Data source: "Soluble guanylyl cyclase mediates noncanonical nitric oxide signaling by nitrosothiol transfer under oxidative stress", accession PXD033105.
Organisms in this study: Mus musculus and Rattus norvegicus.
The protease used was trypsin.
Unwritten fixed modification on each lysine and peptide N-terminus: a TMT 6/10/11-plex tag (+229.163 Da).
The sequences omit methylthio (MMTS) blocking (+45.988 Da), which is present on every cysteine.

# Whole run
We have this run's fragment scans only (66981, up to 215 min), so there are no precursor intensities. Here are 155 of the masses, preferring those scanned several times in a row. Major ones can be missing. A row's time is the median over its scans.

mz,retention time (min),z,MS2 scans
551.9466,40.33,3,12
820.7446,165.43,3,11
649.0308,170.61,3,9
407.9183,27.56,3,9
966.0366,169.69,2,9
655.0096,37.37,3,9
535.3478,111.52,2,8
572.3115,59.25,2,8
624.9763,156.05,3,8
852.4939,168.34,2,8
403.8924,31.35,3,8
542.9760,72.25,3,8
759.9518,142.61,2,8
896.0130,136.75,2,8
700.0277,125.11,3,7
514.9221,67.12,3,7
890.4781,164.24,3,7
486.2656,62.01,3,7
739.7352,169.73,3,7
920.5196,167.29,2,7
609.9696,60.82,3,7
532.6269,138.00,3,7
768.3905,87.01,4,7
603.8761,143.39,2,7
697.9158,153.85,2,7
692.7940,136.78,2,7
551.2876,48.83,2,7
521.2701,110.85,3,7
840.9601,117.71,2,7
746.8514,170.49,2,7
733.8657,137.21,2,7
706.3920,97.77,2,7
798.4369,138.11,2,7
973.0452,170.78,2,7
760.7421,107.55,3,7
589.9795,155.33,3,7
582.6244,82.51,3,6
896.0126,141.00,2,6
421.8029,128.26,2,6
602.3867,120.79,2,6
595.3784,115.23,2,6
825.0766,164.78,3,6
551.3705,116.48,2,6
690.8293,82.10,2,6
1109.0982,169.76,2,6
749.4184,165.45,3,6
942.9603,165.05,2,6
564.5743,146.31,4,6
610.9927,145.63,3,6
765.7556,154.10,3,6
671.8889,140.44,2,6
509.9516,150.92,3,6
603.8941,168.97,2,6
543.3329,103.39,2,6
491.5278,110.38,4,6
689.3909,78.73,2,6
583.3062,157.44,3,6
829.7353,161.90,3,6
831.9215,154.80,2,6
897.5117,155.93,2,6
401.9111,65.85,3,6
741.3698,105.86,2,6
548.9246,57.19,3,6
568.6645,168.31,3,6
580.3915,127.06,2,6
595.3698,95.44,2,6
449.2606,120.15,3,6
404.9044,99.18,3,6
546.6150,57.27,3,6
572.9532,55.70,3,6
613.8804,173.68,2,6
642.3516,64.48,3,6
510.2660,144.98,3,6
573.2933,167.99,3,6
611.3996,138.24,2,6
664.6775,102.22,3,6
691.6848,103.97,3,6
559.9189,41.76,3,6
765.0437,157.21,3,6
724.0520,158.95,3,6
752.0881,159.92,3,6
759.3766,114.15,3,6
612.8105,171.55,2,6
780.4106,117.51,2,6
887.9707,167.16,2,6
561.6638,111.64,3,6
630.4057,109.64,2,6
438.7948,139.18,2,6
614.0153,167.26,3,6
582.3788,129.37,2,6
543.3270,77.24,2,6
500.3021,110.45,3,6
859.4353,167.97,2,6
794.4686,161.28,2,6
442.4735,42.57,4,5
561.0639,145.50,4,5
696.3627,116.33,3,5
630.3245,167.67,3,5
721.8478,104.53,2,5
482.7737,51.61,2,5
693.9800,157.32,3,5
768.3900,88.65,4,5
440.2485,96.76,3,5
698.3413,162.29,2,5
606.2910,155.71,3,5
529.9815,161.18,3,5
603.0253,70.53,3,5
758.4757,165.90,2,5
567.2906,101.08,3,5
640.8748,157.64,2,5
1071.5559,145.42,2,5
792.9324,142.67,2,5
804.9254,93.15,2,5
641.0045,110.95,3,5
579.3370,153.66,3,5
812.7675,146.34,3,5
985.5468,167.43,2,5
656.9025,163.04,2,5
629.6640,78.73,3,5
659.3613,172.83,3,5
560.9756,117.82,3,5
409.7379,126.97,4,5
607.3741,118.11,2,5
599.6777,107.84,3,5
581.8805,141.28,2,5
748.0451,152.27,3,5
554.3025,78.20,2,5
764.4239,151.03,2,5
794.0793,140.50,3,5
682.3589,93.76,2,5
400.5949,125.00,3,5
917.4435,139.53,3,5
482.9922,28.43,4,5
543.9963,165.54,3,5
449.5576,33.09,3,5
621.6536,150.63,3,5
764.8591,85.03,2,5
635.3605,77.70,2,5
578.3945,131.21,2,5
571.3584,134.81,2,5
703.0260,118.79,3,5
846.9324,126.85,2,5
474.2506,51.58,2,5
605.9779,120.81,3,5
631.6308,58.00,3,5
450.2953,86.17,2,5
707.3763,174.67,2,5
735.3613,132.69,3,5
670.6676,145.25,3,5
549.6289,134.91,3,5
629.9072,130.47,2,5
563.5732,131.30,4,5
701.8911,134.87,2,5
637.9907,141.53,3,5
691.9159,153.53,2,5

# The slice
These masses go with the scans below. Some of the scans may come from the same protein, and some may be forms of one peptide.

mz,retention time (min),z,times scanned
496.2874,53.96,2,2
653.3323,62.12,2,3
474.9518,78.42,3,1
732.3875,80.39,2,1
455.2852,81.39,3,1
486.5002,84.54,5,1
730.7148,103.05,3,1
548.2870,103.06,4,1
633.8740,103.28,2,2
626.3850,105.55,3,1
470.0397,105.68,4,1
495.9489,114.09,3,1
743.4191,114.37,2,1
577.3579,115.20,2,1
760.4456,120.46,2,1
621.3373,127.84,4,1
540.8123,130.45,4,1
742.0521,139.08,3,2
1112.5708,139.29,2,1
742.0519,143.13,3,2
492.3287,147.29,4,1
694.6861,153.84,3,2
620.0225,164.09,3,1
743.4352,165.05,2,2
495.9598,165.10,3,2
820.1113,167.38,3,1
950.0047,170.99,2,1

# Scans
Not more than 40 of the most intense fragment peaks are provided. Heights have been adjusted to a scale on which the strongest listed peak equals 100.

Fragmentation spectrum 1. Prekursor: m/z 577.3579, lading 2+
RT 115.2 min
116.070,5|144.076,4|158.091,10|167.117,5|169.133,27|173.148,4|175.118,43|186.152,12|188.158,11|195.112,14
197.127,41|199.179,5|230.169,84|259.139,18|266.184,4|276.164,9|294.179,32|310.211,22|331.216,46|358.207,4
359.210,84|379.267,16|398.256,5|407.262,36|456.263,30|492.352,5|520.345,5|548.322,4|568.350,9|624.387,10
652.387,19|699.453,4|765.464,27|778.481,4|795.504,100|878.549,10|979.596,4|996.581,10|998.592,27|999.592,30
Ions assigned: 175.118 (y1), 276.164 (y2), 795.504 (y7), 398.256 (y7²⁺), 359.210 (b1), 456.263 (b2), 652.387 (b4), 765.464 (b5), 878.549 (b6), 979.596 (b7), 158.091 (y1-NH3), 259.139 (y2-NH3), 778.481 (y7-NH3), 331.216 (a1), 624.387 (a4), 568.350 (precursor-H2O²⁺), 167.117 (internal-PP-CO), 169.133 (internal-PV-CO), 195.112 (internal-PP), 197.127 (internal-PV), 294.179 (internal-PPV), 310.211 (internal-PVL), 407.262 (internal-PPVL), 520.345 (internal-PPVLI), 230.169 (tag ion)
Candidates, best first: {"EPPVLITR": "very high, 99%"}

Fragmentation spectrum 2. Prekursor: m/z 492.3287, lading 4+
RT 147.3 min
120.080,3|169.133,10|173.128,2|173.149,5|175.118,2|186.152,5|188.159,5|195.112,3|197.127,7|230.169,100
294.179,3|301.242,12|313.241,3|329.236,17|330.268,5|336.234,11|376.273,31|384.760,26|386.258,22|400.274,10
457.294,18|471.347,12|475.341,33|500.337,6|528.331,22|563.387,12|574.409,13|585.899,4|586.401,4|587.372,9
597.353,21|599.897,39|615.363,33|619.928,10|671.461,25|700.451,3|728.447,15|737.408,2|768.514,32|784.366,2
Ions assigned: 376.273 (y1), 475.341 (y2), 574.409 (y3), 671.461 (y4), 336.234 (y4²⁺), 768.514 (y5), 384.760 (y5²⁺), 563.387 (y6²⁺), 619.928 (y7²⁺), 329.236 (b1), 400.274 (b2), 457.294 (b3), 528.331 (b4), 615.363 (b5), 728.447 (b6), 599.897 (b8²⁺), 597.353 (b5-H2O), 301.242 (a1), 500.337 (a4), 587.372 (a5), 700.451 (a6), 169.133 (internal-PV-CO), 195.112 (internal-PP), 197.127 (internal-PV), 294.179 (internal-PPV), 471.347 (internal-LK), 230.169 (tag ion)
Candidates, best first: {"VAGASLLKPPVVK": "very high, 99%"}

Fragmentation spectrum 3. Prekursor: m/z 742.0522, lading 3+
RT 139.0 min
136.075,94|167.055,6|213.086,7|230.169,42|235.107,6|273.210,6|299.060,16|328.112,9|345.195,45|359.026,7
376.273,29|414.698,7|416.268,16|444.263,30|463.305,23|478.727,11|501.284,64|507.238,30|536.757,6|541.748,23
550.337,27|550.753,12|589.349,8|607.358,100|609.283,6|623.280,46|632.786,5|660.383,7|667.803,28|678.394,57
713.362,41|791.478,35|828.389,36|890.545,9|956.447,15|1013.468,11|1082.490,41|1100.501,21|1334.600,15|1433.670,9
Ions assigned: 376.273 (y1), 463.305 (y2), 550.337 (y3), 607.358 (y4), 678.394 (y5), 791.478 (y6), 890.545 (y7), 345.195 (b1), 444.263 (b2), 501.284 (b3), 713.362 (b5), 828.389 (b6), 956.447 (b7), 1013.468 (b8), 1100.501 (b9), 1334.600 (b11), 1433.670 (b12), 589.349 (y4-H2O), 660.383 (y5-H2O), 1082.490 (b9-H2O), 416.268 (a2), 213.086 (internal-PD), 235.107 (internal-YA), 328.112 (internal-PDD), 136.075 (imm. Y), 230.169 (tag ion)
Candidates, best first: {"DVGPDDQGSYAVIAGSSK": "very high, 99%"}

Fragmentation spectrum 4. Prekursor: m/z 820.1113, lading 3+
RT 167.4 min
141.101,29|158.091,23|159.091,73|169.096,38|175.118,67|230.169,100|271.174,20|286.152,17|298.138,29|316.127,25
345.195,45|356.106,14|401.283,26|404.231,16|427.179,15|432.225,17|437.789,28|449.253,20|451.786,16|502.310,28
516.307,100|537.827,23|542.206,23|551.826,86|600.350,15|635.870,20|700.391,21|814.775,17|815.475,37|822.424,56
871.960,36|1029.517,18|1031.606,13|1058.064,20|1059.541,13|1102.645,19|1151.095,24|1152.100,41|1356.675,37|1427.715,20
Ions assigned: 175.118 (y1), 401.283 (y3), 815.475 (y6), 1059.541 (y8), 1356.675 (y11), 1427.715 (y12), 345.195 (b1), 432.225 (b2), 451.786 (b4²⁺), 1031.606 (b5), 516.307 (b5²⁺), 1102.645 (b6), 551.826 (b6²⁺), 600.350 (b7²⁺), 635.870 (b8²⁺), 700.391 (b9²⁺), 822.424 (b11²⁺), 871.960 (b12²⁺), 1029.517 (b14²⁺), 158.091 (y1-NH3), 271.174 (y2-NH3), 404.231 (a2), 141.101 (internal-AP-CO), 169.096 (internal-AP), 286.152 (internal-VW), 298.138 (internal-EAP), 316.127 (internal-WE), 427.179 (internal-PAEE), 542.206 (internal-PAEED), 159.091 (imm. W), 230.169 (tag ion)
Candidates, best first: {"DSKLEAPAEEDVWEILR": "very high, 99%"}

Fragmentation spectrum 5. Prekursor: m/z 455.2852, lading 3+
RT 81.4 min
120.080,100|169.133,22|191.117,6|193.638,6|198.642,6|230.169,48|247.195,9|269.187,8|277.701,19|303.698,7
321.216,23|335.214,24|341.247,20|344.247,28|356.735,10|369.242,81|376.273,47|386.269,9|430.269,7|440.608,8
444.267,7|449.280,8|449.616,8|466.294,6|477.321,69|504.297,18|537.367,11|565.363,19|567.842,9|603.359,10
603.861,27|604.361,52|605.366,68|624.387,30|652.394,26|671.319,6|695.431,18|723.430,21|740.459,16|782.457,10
Ions assigned: 376.273 (y1), 477.321 (y2), 624.387 (y3), 695.431 (y4), 782.457 (y5), 386.269 (b1), 193.638 (b1²⁺), 335.214 (b4²⁺), 740.459 (b5), 444.267 (b6²⁺), 466.294 (b2-NH3), 565.363 (b3-NH3), 652.394 (b4-NH3), 723.430 (b5-NH3), 449.280 (precursor-H2O³⁺), 120.080 (imm. F), 230.169 (tag ion), 449.616 (precursor-H2O³⁺ isotope)
Candidates, best first: {"RPVSAFTK": "very high, 99%"}

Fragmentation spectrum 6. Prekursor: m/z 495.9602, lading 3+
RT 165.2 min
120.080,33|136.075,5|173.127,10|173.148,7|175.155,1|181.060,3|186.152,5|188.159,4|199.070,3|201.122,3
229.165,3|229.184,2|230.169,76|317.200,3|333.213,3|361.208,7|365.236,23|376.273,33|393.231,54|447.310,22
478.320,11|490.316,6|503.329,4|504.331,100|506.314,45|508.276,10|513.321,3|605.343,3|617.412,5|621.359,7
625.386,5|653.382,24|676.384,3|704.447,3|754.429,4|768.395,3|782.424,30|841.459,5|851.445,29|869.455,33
Ions assigned: 376.273 (y1), 447.310 (y2), 504.331 (y3), 617.412 (y4), 704.447 (y5), 393.231 (b1), 506.314 (b2), 653.382 (b3), 782.424 (b4), 869.455 (b5), 851.445 (b5-H2O), 365.236 (a1), 478.320 (a2), 625.386 (a3), 754.429 (a4), 841.459 (a5), 173.127 (internal-SI-CO), 201.122 (internal-SI), 120.080 (imm. F), 136.075 (imm. Y), 230.169 (tag ion)
Candidates, best first: {"YIFESIGAK": "very high, 99%"}

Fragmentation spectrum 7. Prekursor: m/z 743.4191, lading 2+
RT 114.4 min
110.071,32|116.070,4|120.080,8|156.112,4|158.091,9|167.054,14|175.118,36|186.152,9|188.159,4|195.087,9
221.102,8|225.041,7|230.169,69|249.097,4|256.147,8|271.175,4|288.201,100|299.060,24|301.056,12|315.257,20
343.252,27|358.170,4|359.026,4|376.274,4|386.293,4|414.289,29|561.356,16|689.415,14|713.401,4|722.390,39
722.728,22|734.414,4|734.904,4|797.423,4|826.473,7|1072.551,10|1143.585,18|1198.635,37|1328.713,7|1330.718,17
Ions assigned: 175.118 (y1), 288.201 (y2), 797.423 (y7), 1072.551 (y9), 1143.585 (y10), 343.252 (b1), 414.289 (b2), 561.356 (b3), 689.415 (b4), 826.473 (b5), 1198.635 (b9), 158.091 (y1-NH3), 271.175 (y2-NH3), 315.257 (a1), 386.293 (a2), 734.414 (precursor-H2O²⁺), 734.904 (precursor-NH3²⁺), 195.087 (internal-HG), 110.071 (imm. H), 120.080 (imm. F), 230.169 (tag ion)
Candidates, best first: {"IAFQHGVTDLR": "very high, 99%"}

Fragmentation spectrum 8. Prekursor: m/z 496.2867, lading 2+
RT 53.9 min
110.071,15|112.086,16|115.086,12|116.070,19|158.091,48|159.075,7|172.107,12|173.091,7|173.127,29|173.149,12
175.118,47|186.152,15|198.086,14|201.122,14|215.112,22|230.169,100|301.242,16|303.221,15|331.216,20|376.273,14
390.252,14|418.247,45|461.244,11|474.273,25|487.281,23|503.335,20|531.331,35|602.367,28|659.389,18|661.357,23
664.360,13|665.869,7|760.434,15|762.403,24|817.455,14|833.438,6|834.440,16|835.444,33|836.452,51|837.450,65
Ions assigned: 175.118 (y1), 461.244 (y5), 661.357 (y7), 331.216 (b1), 418.247 (b2), 531.331 (b3), 602.367 (b4), 659.389 (b5), 760.434 (b6), 817.455 (b7), 158.091 (y1-NH3), 215.112 (y2-NH3), 303.221 (a1), 390.252 (a2), 503.335 (a3), 487.281 (precursor-H2O²⁺), 159.075 (internal-GT), 173.127 (internal-SL-CO), 201.122 (internal-SL), 112.086 (imm. R-NH3), 230.169 (tag ion)
Candidates, best first: {"TSLAGTGR": "very high, 99%"}

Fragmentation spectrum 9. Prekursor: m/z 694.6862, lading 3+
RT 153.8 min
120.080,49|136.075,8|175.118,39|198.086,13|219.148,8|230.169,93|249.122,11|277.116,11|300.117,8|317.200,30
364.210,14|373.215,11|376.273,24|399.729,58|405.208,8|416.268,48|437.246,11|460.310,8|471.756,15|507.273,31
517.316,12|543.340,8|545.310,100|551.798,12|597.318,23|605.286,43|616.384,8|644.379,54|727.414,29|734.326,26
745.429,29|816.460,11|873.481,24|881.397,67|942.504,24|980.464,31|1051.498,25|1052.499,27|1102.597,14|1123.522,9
Ions assigned: 175.118 (y1), 405.208 (y3), 605.286 (y5), 734.326 (y6), 881.397 (y7), 980.464 (y8), 1051.498 (y9), 317.200 (b1), 416.268 (b2), 545.310 (b3), 644.379 (b4), 745.429 (b5), 816.460 (b6), 873.481 (b7), 1102.597 (b10), 727.414 (b5-H2O), 942.504 (b8-H2O), 517.316 (a3), 616.384 (a4), 249.122 (internal-FE-CO), 277.116 (internal-FE), 120.080 (imm. F), 230.169 (tag ion), 1052.499 (y9 isotope)
Candidates, best first: {"SVEVTAGSAAVFEAETER": "very high, 99%"}

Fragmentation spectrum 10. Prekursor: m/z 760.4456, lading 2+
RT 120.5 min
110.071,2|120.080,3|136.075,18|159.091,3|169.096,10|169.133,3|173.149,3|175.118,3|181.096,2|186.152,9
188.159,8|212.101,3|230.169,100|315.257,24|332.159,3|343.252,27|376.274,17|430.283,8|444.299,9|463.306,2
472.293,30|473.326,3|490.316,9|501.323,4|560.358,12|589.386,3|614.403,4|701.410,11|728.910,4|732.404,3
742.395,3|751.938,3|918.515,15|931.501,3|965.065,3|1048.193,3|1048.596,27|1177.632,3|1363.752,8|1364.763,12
Ions assigned: 376.274 (y1), 490.316 (y2), 589.386 (y3), 1048.596 (y7), 1177.632 (y8), 343.252 (b1), 472.293 (b2), 931.501 (b6), 315.257 (a1), 444.299 (a2), 751.938 (precursor-NH3²⁺), 169.096 (internal-PA), 332.159 (internal-PAY), 136.075 (imm. Y), 230.169 (tag ion)
Candidates, best first: {"LEPAYQVNK": "very high, 98%"}

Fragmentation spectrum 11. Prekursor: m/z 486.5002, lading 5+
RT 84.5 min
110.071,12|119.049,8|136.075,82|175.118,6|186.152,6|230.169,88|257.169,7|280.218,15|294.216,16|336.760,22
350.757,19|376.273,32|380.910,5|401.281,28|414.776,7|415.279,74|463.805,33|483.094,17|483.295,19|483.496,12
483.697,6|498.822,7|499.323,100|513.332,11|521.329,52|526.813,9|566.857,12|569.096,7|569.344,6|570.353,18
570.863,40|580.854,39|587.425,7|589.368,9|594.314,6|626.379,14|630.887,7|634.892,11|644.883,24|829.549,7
Ions assigned: 376.273 (y1), 513.332 (y2), 257.169 (y2²⁺), 570.353 (y3), 521.329 (y5²⁺), 570.863 (y6²⁺), 380.910 (y6³⁺), 634.892 (y7²⁺), 587.425 (b1), 294.216 (b1²⁺), 350.757 (b2²⁺), 829.549 (b3), 415.279 (b3²⁺), 463.805 (b4²⁺), 499.323 (b5²⁺), 580.854 (b6²⁺), 644.883 (b7²⁺), 626.379 (y7-NH3²⁺), 483.094 (precursor-NH3⁵⁺), 110.071 (imm. H), 136.075 (imm. Y), 230.169 (tag ion), 483.295 (precursor-NH3⁵⁺ isotope), 483.496 (precursor-NH3⁵⁺ 2nd isotope), 483.697 (precursor-NH3⁵⁺ 3rd isotope)
Candidates, best first: {"KLEPAYQVNKGHK": "very high, 99%"}

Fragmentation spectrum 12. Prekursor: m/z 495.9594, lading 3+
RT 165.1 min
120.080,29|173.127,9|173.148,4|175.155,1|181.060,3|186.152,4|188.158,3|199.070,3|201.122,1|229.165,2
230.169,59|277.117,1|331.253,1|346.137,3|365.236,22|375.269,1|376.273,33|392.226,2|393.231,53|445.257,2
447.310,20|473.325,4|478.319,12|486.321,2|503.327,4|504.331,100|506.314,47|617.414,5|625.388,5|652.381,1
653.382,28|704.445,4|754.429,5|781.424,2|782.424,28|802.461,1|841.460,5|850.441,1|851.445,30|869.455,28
The same precursor as scan 6 and at about the same time. Recurring here: scan 6's b3, b4, b5, y1, y2, y3, y4 and y5.
Ions assigned: 376.273 (y1), 447.310 (y2), 504.331 (y3), 617.414 (y4), 704.445 (y5), 393.231 (b1), 506.314 (b2), 653.382 (b3), 782.424 (b4), 869.455 (b5), 486.321 (y3-H2O), 851.445 (b5-H2O), 365.236 (a1), 478.319 (a2), 625.388 (a3), 754.429 (a4), 841.460 (a5), 173.127 (internal-SI-CO), 201.122 (internal-SI), 277.117 (internal-FE), 120.080 (imm. F), 230.169 (tag ion)
Candidates, best first: {"YIFESIGAK": "very high, 99%"}

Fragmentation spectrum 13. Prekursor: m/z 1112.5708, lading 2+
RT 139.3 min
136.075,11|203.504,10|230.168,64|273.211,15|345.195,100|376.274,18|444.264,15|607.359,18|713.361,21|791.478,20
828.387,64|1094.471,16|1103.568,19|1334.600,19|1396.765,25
The same neutral mass as scan 3, in a different charge state and at about the same time. The peaks in common include that scan's b1, b2, b5, b6, b11, y1, y4 and y6.
Ions assigned: 376.274 (y1), 607.359 (y4), 791.478 (y6), 1396.765 (y12), 345.195 (b1), 444.264 (b2), 713.361 (b5), 828.387 (b6), 1334.600 (b11), 1103.568 (precursor-H2O²⁺), 136.075 (imm. Y), 230.168 (tag ion)
Candidates, best first: {"DVGPDDQGSYAVIAGSSK": "high, 90%"}

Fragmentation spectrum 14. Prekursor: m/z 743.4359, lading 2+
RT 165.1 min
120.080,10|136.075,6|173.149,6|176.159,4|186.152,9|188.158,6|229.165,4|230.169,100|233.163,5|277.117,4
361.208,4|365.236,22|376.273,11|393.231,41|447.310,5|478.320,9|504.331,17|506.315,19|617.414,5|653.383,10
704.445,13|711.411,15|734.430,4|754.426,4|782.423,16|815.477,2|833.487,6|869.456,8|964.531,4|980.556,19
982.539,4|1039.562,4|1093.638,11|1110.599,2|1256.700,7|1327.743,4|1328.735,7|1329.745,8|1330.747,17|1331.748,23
The same neutral mass as scan 12, at another charge and at about the same time. Recurring here: scan 12's b3, b4, b5, y1, y2, y3, y4 and y5.
Ions assigned: 376.273 (y1), 447.310 (y2), 504.331 (y3), 617.414 (y4), 704.445 (y5), 833.487 (y6), 980.556 (y7), 1093.638 (y8), 393.231 (b1), 506.315 (b2), 653.383 (b3), 782.423 (b4), 869.456 (b5), 982.539 (b6), 1039.562 (b7), 1110.599 (b8), 815.477 (y6-H2O), 964.531 (b6-H2O), 365.236 (a1), 478.320 (a2), 754.426 (a4), 734.430 (precursor-H2O²⁺), 277.117 (internal-FE), 120.080 (imm. F), 136.075 (imm. Y), 230.169 (tag ion)
Candidates, best first: {"YIFESIGAK": "very high, 99%"}

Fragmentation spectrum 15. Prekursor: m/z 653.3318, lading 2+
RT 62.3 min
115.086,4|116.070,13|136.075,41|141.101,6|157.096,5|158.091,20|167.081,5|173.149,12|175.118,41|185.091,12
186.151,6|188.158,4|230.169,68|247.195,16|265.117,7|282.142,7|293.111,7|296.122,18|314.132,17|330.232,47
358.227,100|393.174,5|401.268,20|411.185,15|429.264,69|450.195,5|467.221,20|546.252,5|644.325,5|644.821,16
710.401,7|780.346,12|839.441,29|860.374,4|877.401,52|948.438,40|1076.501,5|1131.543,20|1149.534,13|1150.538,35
Ions assigned: 175.118 (y1), 467.221 (y3), 780.346 (y6), 877.401 (y7), 948.438 (y8), 358.227 (b1), 429.264 (b2), 710.401 (b5), 839.441 (b6), 1131.543 (b8), 158.091 (y1-NH3), 450.195 (y3-NH3), 860.374 (y7-NH3), 330.232 (a1), 401.268 (a2), 644.325 (precursor-H2O²⁺), 644.821 (precursor-NH3²⁺), 157.096 (internal-PS-CO), 167.081 (internal-PS-H2O), 185.091 (internal-PS), 265.117 (internal-EY-CO), 282.142 (internal-PPS), 293.111 (internal-EY), 296.122 (internal-PSE-H2O), 314.132 (internal-PSE), 411.185 (internal-PPSE), 136.075 (imm. Y), 230.169 (tag ion)
Candidates, best first: {"QAPPSEYER": "very high, 99%"}

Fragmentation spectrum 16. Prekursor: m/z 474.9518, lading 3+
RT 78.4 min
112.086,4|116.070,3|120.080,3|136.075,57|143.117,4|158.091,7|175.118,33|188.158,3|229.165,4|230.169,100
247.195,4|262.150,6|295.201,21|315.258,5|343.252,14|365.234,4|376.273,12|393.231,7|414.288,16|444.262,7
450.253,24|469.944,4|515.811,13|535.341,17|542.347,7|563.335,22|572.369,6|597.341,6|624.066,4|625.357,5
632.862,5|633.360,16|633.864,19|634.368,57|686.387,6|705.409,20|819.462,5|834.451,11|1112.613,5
Ions assigned: 175.118 (y1), 295.201 (y3²⁺), 515.811 (y8²⁺), 393.231 (b1), 450.253 (b2), 563.335 (b3), 634.368 (b4), 705.409 (b5), 834.451 (b6), 158.091 (y1-NH3), 572.369 (y3-NH3), 365.234 (a1), 535.341 (a3), 112.086 (imm. R-NH3), 136.075 (imm. Y), 230.169 (tag ion)
Candidates, best first: {"YGLAAEGKR": "very high, 99%"}

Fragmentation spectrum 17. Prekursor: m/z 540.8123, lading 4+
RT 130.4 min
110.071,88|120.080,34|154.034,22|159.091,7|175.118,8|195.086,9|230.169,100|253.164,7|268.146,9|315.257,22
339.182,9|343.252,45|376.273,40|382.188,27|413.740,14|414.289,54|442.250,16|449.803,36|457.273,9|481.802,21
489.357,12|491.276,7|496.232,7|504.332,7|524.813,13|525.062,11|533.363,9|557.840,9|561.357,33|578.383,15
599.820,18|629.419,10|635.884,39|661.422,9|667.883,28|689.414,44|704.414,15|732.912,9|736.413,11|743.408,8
Compared with scan 7, the neutral mass is about 674.40 Da heavier. Shared peaks include that scan's b1, b2, b3 and b4.
Ions assigned: 376.273 (y1), 489.357 (y2), 481.802 (y6²⁺), 667.883 (y10²⁺), 736.413 (y11²⁺), 491.276 (y11³⁺), 343.252 (b1), 414.289 (b2), 561.357 (b3), 689.414 (b4), 413.740 (b5²⁺), 442.250 (b6²⁺), 599.820 (b9²⁺), 629.419 (y4-CH4SO), 449.803 (y6-CH4SO²⁺), 635.884 (y10-CH4SO²⁺), 704.414 (y11-CH4SO²⁺), 315.257 (a1), 533.363 (a3), 661.422 (a4), 524.813 (precursor-CH4SO⁴⁺), 195.086 (internal-HG), 110.071 (imm. H), 120.080 (imm. F), 230.169 (tag ion), 525.062 (precursor-CH4SO⁴⁺ isotope)
Candidates, best first: {"IAFQHGVTDLRGM[Oxidation]LK": "very high, 99%"}

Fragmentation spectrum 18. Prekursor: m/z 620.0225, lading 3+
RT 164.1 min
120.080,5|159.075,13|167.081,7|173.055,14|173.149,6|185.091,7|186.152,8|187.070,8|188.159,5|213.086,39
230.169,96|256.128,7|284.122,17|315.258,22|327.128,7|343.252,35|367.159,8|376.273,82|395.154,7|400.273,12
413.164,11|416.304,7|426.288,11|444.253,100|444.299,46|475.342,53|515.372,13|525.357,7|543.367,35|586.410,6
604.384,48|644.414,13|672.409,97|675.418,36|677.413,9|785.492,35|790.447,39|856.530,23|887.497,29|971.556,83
Ions assigned: 376.273 (y1), 475.342 (y2), 604.384 (y3), 675.418 (y4), 790.447 (y5), 887.497 (y6), 444.253 (y6²⁺), 343.252 (b1), 444.299 (b2), 543.367 (b3), 672.409 (b4), 785.492 (b5), 856.530 (b6), 971.556 (b7), 426.288 (b2-H2O), 525.357 (b3-H2O), 315.258 (a1), 416.304 (a2), 515.372 (a3), 644.414 (a4), 159.075 (internal-AD-CO), 185.091 (internal-DP-CO), 187.070 (internal-AD), 213.086 (internal-DP), 284.122 (internal-ADP), 413.164 (internal-PDAE), 230.169 (tag ion)
Candidates, best first: {"LTVELADPDAEVK": "very high, 99%"}

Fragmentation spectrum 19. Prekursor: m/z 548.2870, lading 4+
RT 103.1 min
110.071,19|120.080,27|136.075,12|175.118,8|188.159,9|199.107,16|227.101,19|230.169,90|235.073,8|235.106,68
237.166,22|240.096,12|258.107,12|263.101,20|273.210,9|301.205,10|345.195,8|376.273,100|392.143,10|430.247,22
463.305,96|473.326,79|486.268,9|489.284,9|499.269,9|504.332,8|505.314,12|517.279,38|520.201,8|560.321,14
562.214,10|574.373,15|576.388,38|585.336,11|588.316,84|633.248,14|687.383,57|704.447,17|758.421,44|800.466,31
Ions assigned: 376.273 (y1), 473.326 (y2), 237.166 (y2²⁺), 574.373 (y3), 800.466 (y5), 301.205 (b1), 430.247 (b2), 517.279 (b3), 588.316 (b4), 687.383 (b5), 758.421 (b6), 499.269 (b3-H2O), 273.210 (a1), 489.284 (a3), 560.321 (a4), 199.107 (internal-PT), 227.101 (internal-PE), 235.073 (internal-SM[Oxidation]), 562.214 (internal-PTSM[Oxidation]E), 633.248 (internal-PTSM[Oxidation]EA), 230.169 (tag ion)
Candidates, best first: {"AESAVAPTSM[Oxidation]EAPETPK": "very high, 99%"}

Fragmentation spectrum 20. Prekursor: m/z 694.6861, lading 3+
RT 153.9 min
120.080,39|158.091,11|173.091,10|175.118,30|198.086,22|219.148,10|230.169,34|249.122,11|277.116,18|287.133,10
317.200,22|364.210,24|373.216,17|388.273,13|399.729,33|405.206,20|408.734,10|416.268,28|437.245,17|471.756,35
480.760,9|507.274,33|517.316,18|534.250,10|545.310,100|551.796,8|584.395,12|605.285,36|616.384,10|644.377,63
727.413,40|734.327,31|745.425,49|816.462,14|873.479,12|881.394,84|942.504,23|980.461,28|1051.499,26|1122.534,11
The same precursor as scan 9 and at about the same time. Shared peaks include that scan's b7, y1, y3, y5, y6, y7, y8 and y9.
Ions assigned: 175.118 (y1), 405.206 (y3), 534.250 (y4), 605.285 (y5), 734.327 (y6), 881.394 (y7), 980.461 (y8), 1051.499 (y9), 1122.534 (y10), 317.200 (b1), 416.268 (b2), 545.310 (b3), 644.377 (b4), 745.425 (b5), 816.462 (b6), 873.479 (b7), 158.091 (y1-NH3), 287.133 (y2-NH3), 727.413 (b5-H2O), 942.504 (b8-H2O), 388.273 (a2), 517.316 (a3), 616.384 (a4), 173.091 (internal-TA), 249.122 (internal-FE-CO), 277.116 (internal-FE), 120.080 (imm. F), 230.169 (tag ion)
Candidates, best first: {"SVEVTAGSAAVFEAETER": "very high, 99%"}

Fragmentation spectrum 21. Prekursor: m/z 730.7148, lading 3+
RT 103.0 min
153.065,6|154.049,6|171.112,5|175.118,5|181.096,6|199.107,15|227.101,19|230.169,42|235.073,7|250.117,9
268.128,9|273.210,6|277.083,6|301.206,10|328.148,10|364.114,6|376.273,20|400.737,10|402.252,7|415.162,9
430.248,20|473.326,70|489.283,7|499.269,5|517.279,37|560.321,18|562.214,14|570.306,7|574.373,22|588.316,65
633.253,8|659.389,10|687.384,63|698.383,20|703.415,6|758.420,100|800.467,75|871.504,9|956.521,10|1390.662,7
The same neutral mass as scan 19, at another charge and at about the same time. Shared peaks include scan 19's b3, b4, b5, b6, y1, y2, y3 and y5.
Ions assigned: 376.273 (y1), 473.326 (y2), 574.373 (y3), 703.415 (y4), 800.467 (y5), 400.737 (y5²⁺), 871.504 (y6), 301.206 (b1), 430.248 (b2), 517.279 (b3), 588.316 (b4), 687.384 (b5), 758.420 (b6), 956.521 (b8), 1390.662 (b12), 499.269 (b3-H2O), 570.306 (b4-H2O), 273.210 (a1), 402.252 (a2), 489.283 (a3), 560.321 (a4), 659.389 (a5), 171.112 (internal-AV), 181.096 (internal-PT-H2O), 199.107 (internal-PT), 227.101 (internal-PE), 235.073 (internal-SM[Oxidation]), 277.083 (internal-M[Oxidation]E), 328.148 (internal-PET), 364.114 (internal-SM[Oxidation]E), 562.214 (internal-PTSM[Oxidation]E), 633.253 (internal-PTSM[Oxidation]EA), 230.169 (tag ion)
Candidates, best first: {"AESAVAPTSM[Oxidation]EAPETPK": "very high, 99%"}

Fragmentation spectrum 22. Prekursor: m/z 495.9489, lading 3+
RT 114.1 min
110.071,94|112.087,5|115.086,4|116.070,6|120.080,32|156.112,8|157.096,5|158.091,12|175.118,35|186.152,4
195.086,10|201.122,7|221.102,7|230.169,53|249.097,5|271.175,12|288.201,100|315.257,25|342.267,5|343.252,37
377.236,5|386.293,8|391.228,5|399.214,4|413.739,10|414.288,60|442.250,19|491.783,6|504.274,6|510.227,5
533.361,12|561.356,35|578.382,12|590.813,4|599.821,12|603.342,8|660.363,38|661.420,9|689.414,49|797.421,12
Same neutral mass as scan 7, in a different charge state and at about the same time. The peaks in common include scan 7's b1, b2, b3, b4, y1, y2 and y7.
Ions assigned: 175.118 (y1), 288.201 (y2), 504.274 (y4), 603.342 (y5), 660.363 (y6), 797.421 (y7), 399.214 (y7²⁺), 343.252 (b1), 414.288 (b2), 561.356 (b3), 689.414 (b4), 413.739 (b5²⁺), 442.250 (b6²⁺), 491.783 (b7²⁺), 599.821 (b9²⁺), 158.091 (y1-NH3), 271.175 (y2-NH3), 590.813 (b9-H2O²⁺), 315.257 (a1), 386.293 (a2), 533.361 (a3), 661.420 (a4), 157.096 (internal-GV), 195.086 (internal-HG), 201.122 (internal-VT), 110.071 (imm. H), 112.087 (imm. R-NH3), 120.080 (imm. F), 230.169 (tag ion)
Candidates, best first: {"IAFQHGVTDLR": "very high, 99%"}

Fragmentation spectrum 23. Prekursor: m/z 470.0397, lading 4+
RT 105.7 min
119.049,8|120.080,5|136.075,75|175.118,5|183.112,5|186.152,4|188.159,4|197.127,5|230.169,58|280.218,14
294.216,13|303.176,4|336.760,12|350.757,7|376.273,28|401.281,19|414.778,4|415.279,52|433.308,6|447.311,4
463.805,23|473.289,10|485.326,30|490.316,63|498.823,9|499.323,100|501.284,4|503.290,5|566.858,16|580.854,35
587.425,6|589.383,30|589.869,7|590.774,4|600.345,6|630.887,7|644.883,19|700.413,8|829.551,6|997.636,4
Compared with scan 10, this peptide measures about 357.25 Da heavier. Recurring here: that scan's y1, y2 and y3. Moved by the same mass: scan 10's b2 to 829.551 (b3 here).
Ions assigned: 376.273 (y1), 490.316 (y2), 589.383 (y3), 587.425 (b1), 294.216 (b1²⁺), 350.757 (b2²⁺), 829.551 (b3), 415.279 (b3²⁺), 463.805 (b4²⁺), 997.636 (b5), 499.323 (b5²⁺), 580.854 (b6²⁺), 644.883 (b7²⁺), 473.289 (y2-NH3), 700.413 (y4-NH3), 136.075 (imm. Y), 230.169 (tag ion)
Candidates, best first: {"KLEPAYQVNK": "very high, 99%"}

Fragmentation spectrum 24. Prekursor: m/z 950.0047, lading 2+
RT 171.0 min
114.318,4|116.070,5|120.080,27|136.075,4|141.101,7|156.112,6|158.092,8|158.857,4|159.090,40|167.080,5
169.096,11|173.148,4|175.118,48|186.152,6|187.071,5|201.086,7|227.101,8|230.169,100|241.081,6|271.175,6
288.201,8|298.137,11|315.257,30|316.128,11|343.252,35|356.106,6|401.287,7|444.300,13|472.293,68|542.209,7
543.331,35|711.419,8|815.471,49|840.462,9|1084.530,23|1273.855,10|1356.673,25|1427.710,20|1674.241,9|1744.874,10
Against scan 4, this peptide measures about 559.32 Da lighter. Recurring here: scan 4's y1, y3, y6, y11 and y12. Moved by the same mass: scan 4's b5 to 472.293 (b2 here), b6 to 543.331 (b3 here).
Ions assigned: 175.118 (y1), 288.201 (y2), 401.287 (y3), 815.471 (y6), 1356.673 (y11), 1427.710 (y12), 343.252 (b1), 472.293 (b2), 543.331 (b3), 711.419 (b5), 840.462 (b6), 1084.530 (b8), 158.092 (y1-NH3), 271.175 (y2-NH3), 315.257 (a1), 444.300 (a2), 141.101 (internal-AP-CO), 169.096 (internal-AP), 201.086 (internal-EA), 298.137 (internal-EAP), 316.128 (internal-WE), 542.209 (internal-PAEED), 159.090 (imm. W), 230.169 (tag ion)
Candidates, best first: {"LEAPAEEDVWEILR": "very high, 99%"}

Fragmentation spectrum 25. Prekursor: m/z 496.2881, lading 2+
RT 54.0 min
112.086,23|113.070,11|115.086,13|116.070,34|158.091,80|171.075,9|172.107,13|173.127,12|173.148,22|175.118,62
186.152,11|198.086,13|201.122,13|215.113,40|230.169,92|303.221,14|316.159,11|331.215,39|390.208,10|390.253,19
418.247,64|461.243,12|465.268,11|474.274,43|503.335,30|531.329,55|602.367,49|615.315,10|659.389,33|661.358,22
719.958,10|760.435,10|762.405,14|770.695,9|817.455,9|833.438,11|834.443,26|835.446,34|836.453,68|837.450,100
The same precursor as scan 8 and at about the same time. The peaks in common include scan 8's b3, b4, b5, b6, b7, y1, y5 and y7.
Ions assigned: 175.118 (y1), 390.208 (y4), 461.243 (y5), 661.358 (y7), 331.215 (b1), 418.247 (b2), 531.329 (b3), 602.367 (b4), 659.389 (b5), 760.435 (b6), 817.455 (b7), 158.091 (y1-NH3), 215.113 (y2-NH3), 316.159 (y3-NH3), 303.221 (a1), 390.253 (a2), 503.335 (a3), 173.127 (internal-SL-CO), 201.122 (internal-SL), 112.086 (imm. R-NH3), 230.169 (tag ion)
Candidates, best first: {"TSLAGTGR": "very high, 99%"}

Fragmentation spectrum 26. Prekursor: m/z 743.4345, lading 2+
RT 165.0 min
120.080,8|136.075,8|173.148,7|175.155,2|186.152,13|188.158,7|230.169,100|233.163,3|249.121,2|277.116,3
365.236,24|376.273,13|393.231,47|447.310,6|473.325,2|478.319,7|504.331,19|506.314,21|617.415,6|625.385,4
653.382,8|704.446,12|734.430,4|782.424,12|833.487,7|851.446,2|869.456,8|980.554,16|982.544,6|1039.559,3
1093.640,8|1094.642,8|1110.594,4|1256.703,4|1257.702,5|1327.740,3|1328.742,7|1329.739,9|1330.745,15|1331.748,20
The same neutral mass as scan 12, in a different charge state and at about the same time. The peaks in common include scan 12's b3, b4, b5, y1, y2, y3, y4 and y5.
Ions assigned: 376.273 (y1), 447.310 (y2), 504.331 (y3), 617.415 (y4), 704.446 (y5), 833.487 (y6), 980.554 (y7), 1093.640 (y8), 393.231 (b1), 506.314 (b2), 653.382 (b3), 782.424 (b4), 869.456 (b5), 982.544 (b6), 1039.559 (b7), 1110.594 (b8), 851.446 (b5-H2O), 365.236 (a1), 478.319 (a2), 625.385 (a3), 734.430 (precursor-H2O²⁺), 249.121 (internal-FE-CO), 277.116 (internal-FE), 120.080 (imm. F), 136.075 (imm. Y), 230.169 (tag ion), 1094.642 (y8 isotope)
Candidates, best first: {"YIFESIGAK": "very high, 99%"}

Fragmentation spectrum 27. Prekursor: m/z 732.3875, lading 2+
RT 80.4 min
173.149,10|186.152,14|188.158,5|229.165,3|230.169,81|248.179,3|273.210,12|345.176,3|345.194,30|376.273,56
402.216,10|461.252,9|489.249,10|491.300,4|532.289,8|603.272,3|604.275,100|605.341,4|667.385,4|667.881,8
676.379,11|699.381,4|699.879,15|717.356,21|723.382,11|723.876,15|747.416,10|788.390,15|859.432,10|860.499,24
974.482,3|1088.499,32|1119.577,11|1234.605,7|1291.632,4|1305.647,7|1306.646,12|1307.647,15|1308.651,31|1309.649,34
Ions assigned: 376.273 (y1), 491.300 (y2), 605.341 (y3), 676.379 (y4), 747.416 (y5), 860.499 (y6), 1119.577 (y9), 345.194 (b1), 402.216 (b2), 489.249 (b3), 604.275 (b4), 717.356 (b5), 788.390 (b6), 859.432 (b7), 1088.499 (b9), 461.252 (a3), 723.382 (precursor-H2O²⁺), 723.876 (precursor-NH3²⁺), 230.169 (tag ion)
Candidates, best first: {"DGSDIAANDK": "very high, 99%"}

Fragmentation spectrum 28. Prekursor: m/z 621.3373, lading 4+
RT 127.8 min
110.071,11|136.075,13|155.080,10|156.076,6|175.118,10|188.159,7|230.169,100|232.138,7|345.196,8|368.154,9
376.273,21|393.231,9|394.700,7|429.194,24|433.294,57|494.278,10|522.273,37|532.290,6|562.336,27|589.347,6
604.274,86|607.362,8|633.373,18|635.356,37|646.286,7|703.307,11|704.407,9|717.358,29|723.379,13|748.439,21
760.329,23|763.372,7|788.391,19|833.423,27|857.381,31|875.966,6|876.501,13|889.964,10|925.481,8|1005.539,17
Against scan 27, the neutral mass is about 1018.56 Da heavier. Recurring here: that scan's b1, b4, b5, b6 and y1.
Ions assigned: 376.273 (y1), 433.294 (y2), 562.336 (y3), 633.373 (y4), 704.407 (y5), 345.196 (b1), 604.274 (b4), 717.358 (b5), 788.391 (b6), 723.379 (b10²⁺), 833.423 (b12²⁺), 889.964 (b13²⁺), 925.481 (b14²⁺), 136.075 (imm. Y), 230.169 (tag ion)
Candidates, best first: {"DGSDIAANDKYGLAAEGK": "very high, 99%"}

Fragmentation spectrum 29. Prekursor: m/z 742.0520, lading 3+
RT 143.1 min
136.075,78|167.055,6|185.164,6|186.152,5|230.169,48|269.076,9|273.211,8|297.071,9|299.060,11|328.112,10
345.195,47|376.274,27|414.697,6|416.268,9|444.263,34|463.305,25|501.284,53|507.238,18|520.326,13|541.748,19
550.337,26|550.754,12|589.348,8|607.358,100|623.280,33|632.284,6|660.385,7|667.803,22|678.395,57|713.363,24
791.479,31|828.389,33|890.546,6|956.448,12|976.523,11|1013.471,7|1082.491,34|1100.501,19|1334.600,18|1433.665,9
The same precursor as scan 3, but 4 min later. Recurring here: that scan's b12, y1, y2, y3, y4, y5, y6 and y7.
Ions assigned: 376.274 (y1), 463.305 (y2), 550.337 (y3), 607.358 (y4), 678.395 (y5), 791.479 (y6), 890.546 (y7), 345.195 (b1), 444.263 (b2), 501.284 (b3), 713.363 (b5), 828.389 (b6), 956.448 (b7), 1013.471 (b8), 1100.501 (b9), 1334.600 (b11), 1433.665 (b12), 589.348 (y4-H2O), 660.385 (y5-H2O), 1082.491 (b9-H2O), 416.268 (a2), 328.112 (internal-PDD), 136.075 (imm. Y), 230.169 (tag ion)
Candidates, best first: {"DVGPDDQGSYAVIAGSSK": "very high, 99%"}

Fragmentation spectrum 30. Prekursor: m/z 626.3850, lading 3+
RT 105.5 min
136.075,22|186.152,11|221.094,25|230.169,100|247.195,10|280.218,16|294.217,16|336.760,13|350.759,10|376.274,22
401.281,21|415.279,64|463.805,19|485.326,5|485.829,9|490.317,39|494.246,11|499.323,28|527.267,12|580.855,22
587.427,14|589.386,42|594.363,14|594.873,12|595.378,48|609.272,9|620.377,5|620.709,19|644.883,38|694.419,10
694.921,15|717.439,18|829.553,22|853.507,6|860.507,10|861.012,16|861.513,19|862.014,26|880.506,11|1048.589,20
Same neutral mass as scan 23, in a different charge state and at about the same time. Shared peaks include scan 23's b3²⁺, b4²⁺, b5²⁺, b6²⁺, b7²⁺, y1, y2 and y3.
Ions assigned: 376.274 (y1), 490.317 (y2), 589.386 (y3), 717.439 (y4), 880.506 (y5), 1048.589 (y7), 587.427 (b1), 294.217 (b1²⁺), 350.759 (b2²⁺), 829.553 (b3), 415.279 (b3²⁺), 463.805 (b4²⁺), 499.323 (b5²⁺), 580.855 (b6²⁺), 644.883 (b7²⁺), 694.419 (b8²⁺), 620.377 (precursor-H2O³⁺), 620.709 (precursor-NH3³⁺), 136.075 (imm. Y), 230.169 (tag ion), 694.921 (b8²⁺ isotope)
Candidates, best first: {"KLEPAYQVNK": "very high, 99%"}

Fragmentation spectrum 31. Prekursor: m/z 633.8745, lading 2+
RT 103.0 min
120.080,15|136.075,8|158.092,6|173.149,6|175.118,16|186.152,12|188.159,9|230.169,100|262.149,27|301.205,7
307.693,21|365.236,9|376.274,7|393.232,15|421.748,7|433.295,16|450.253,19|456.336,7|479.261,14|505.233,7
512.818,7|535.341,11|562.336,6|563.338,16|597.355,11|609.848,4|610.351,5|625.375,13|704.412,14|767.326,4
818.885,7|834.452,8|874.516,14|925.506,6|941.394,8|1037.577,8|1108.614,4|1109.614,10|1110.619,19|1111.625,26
Compared with scan 16, the neutral mass is about 156.10 Da lighter. Recurring here: scan 16's b1, b2, b3 and b6.
Ions assigned: 376.274 (y1), 433.295 (y2), 562.336 (y3), 704.412 (y5), 874.516 (y7), 393.232 (b1), 450.253 (b2), 563.338 (b3), 834.452 (b6), 365.236 (a1), 535.341 (a3), 136.075 (imm. Y), 230.169 (tag ion)
Candidates, best first: {"YGLAAEGK": "very high, 99%"}

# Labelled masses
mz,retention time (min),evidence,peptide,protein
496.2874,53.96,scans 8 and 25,TSLAGTGR,Mybpc3
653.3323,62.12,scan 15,QAPPSEYER,Mybpc3
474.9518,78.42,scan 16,YGLAAEGKR,Mybpc3
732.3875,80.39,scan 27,DGSDIAANDK,Mybpc3
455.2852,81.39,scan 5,RPVSAFTK,Mybpc3
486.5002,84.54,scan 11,KLEPAYQVNKGHK,Mybpc3
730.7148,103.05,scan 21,AESAVAPTSM[Oxidation]EAPETPK,Mybpc3
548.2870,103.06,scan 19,AESAVAPTSM[Oxidation]EAPETPK,Mybpc3
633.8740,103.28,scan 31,YGLAAEGK,Mybpc3
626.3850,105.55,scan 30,KLEPAYQVNK,Mybpc3
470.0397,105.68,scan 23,KLEPAYQVNK,Mybpc3
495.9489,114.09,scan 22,IAFQHGVTDLR,Mybpc3
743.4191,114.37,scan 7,IAFQHGVTDLR,Mybpc3
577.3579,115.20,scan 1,EPPVLITR,Mybpc3
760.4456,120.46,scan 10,LEPAYQVNK,Mybpc3
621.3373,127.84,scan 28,DGSDIAANDKYGLAAEGK,Mybpc3
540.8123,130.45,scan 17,IAFQHGVTDLRGM[Oxidation]LK,Mybpc3
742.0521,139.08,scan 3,DVGPDDQGSYAVIAGSSK,Mybpc3
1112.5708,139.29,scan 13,DVGPDDQGSYAVIAGSSK,Mybpc3
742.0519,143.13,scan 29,DVGPDDQGSYAVIAGSSK,Mybpc3
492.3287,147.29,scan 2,VAGASLLKPPVVK,Mybpc3
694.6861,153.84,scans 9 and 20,SVEVTAGSAAVFEAETER,Mybpc3
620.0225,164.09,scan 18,LTVELADPDAEVK,Mybpc3
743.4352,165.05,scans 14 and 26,YIFESIGAK,Mybpc3
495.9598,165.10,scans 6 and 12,YIFESIGAK,Mybpc3
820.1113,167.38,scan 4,DSKLEAPAEEDVWEILR,Mybpc3
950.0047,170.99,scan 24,LEAPAEEDVWEILR,Mybpc3

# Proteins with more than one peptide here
- Scans 1, 2, 3, 4, 5, 6, 7, 8, 9, 10, 11, 12, 13, 14, 15, 16, 17, 18, 19, 20, 21, 22, 23, 24, 25, 26, 27, 28, 29, 30 and 31: 21 peptides of Myosin-binding protein C, cardiac-type (Mybpc3, P56741, Rattus norvegicus). These scans cover residues 7-14, 18-35, 45-63, 70-87, 103-119, 182-194, 278-285, 311-351, 369-381, 384-396, 410-418 and 451-458 of its 1274 residues.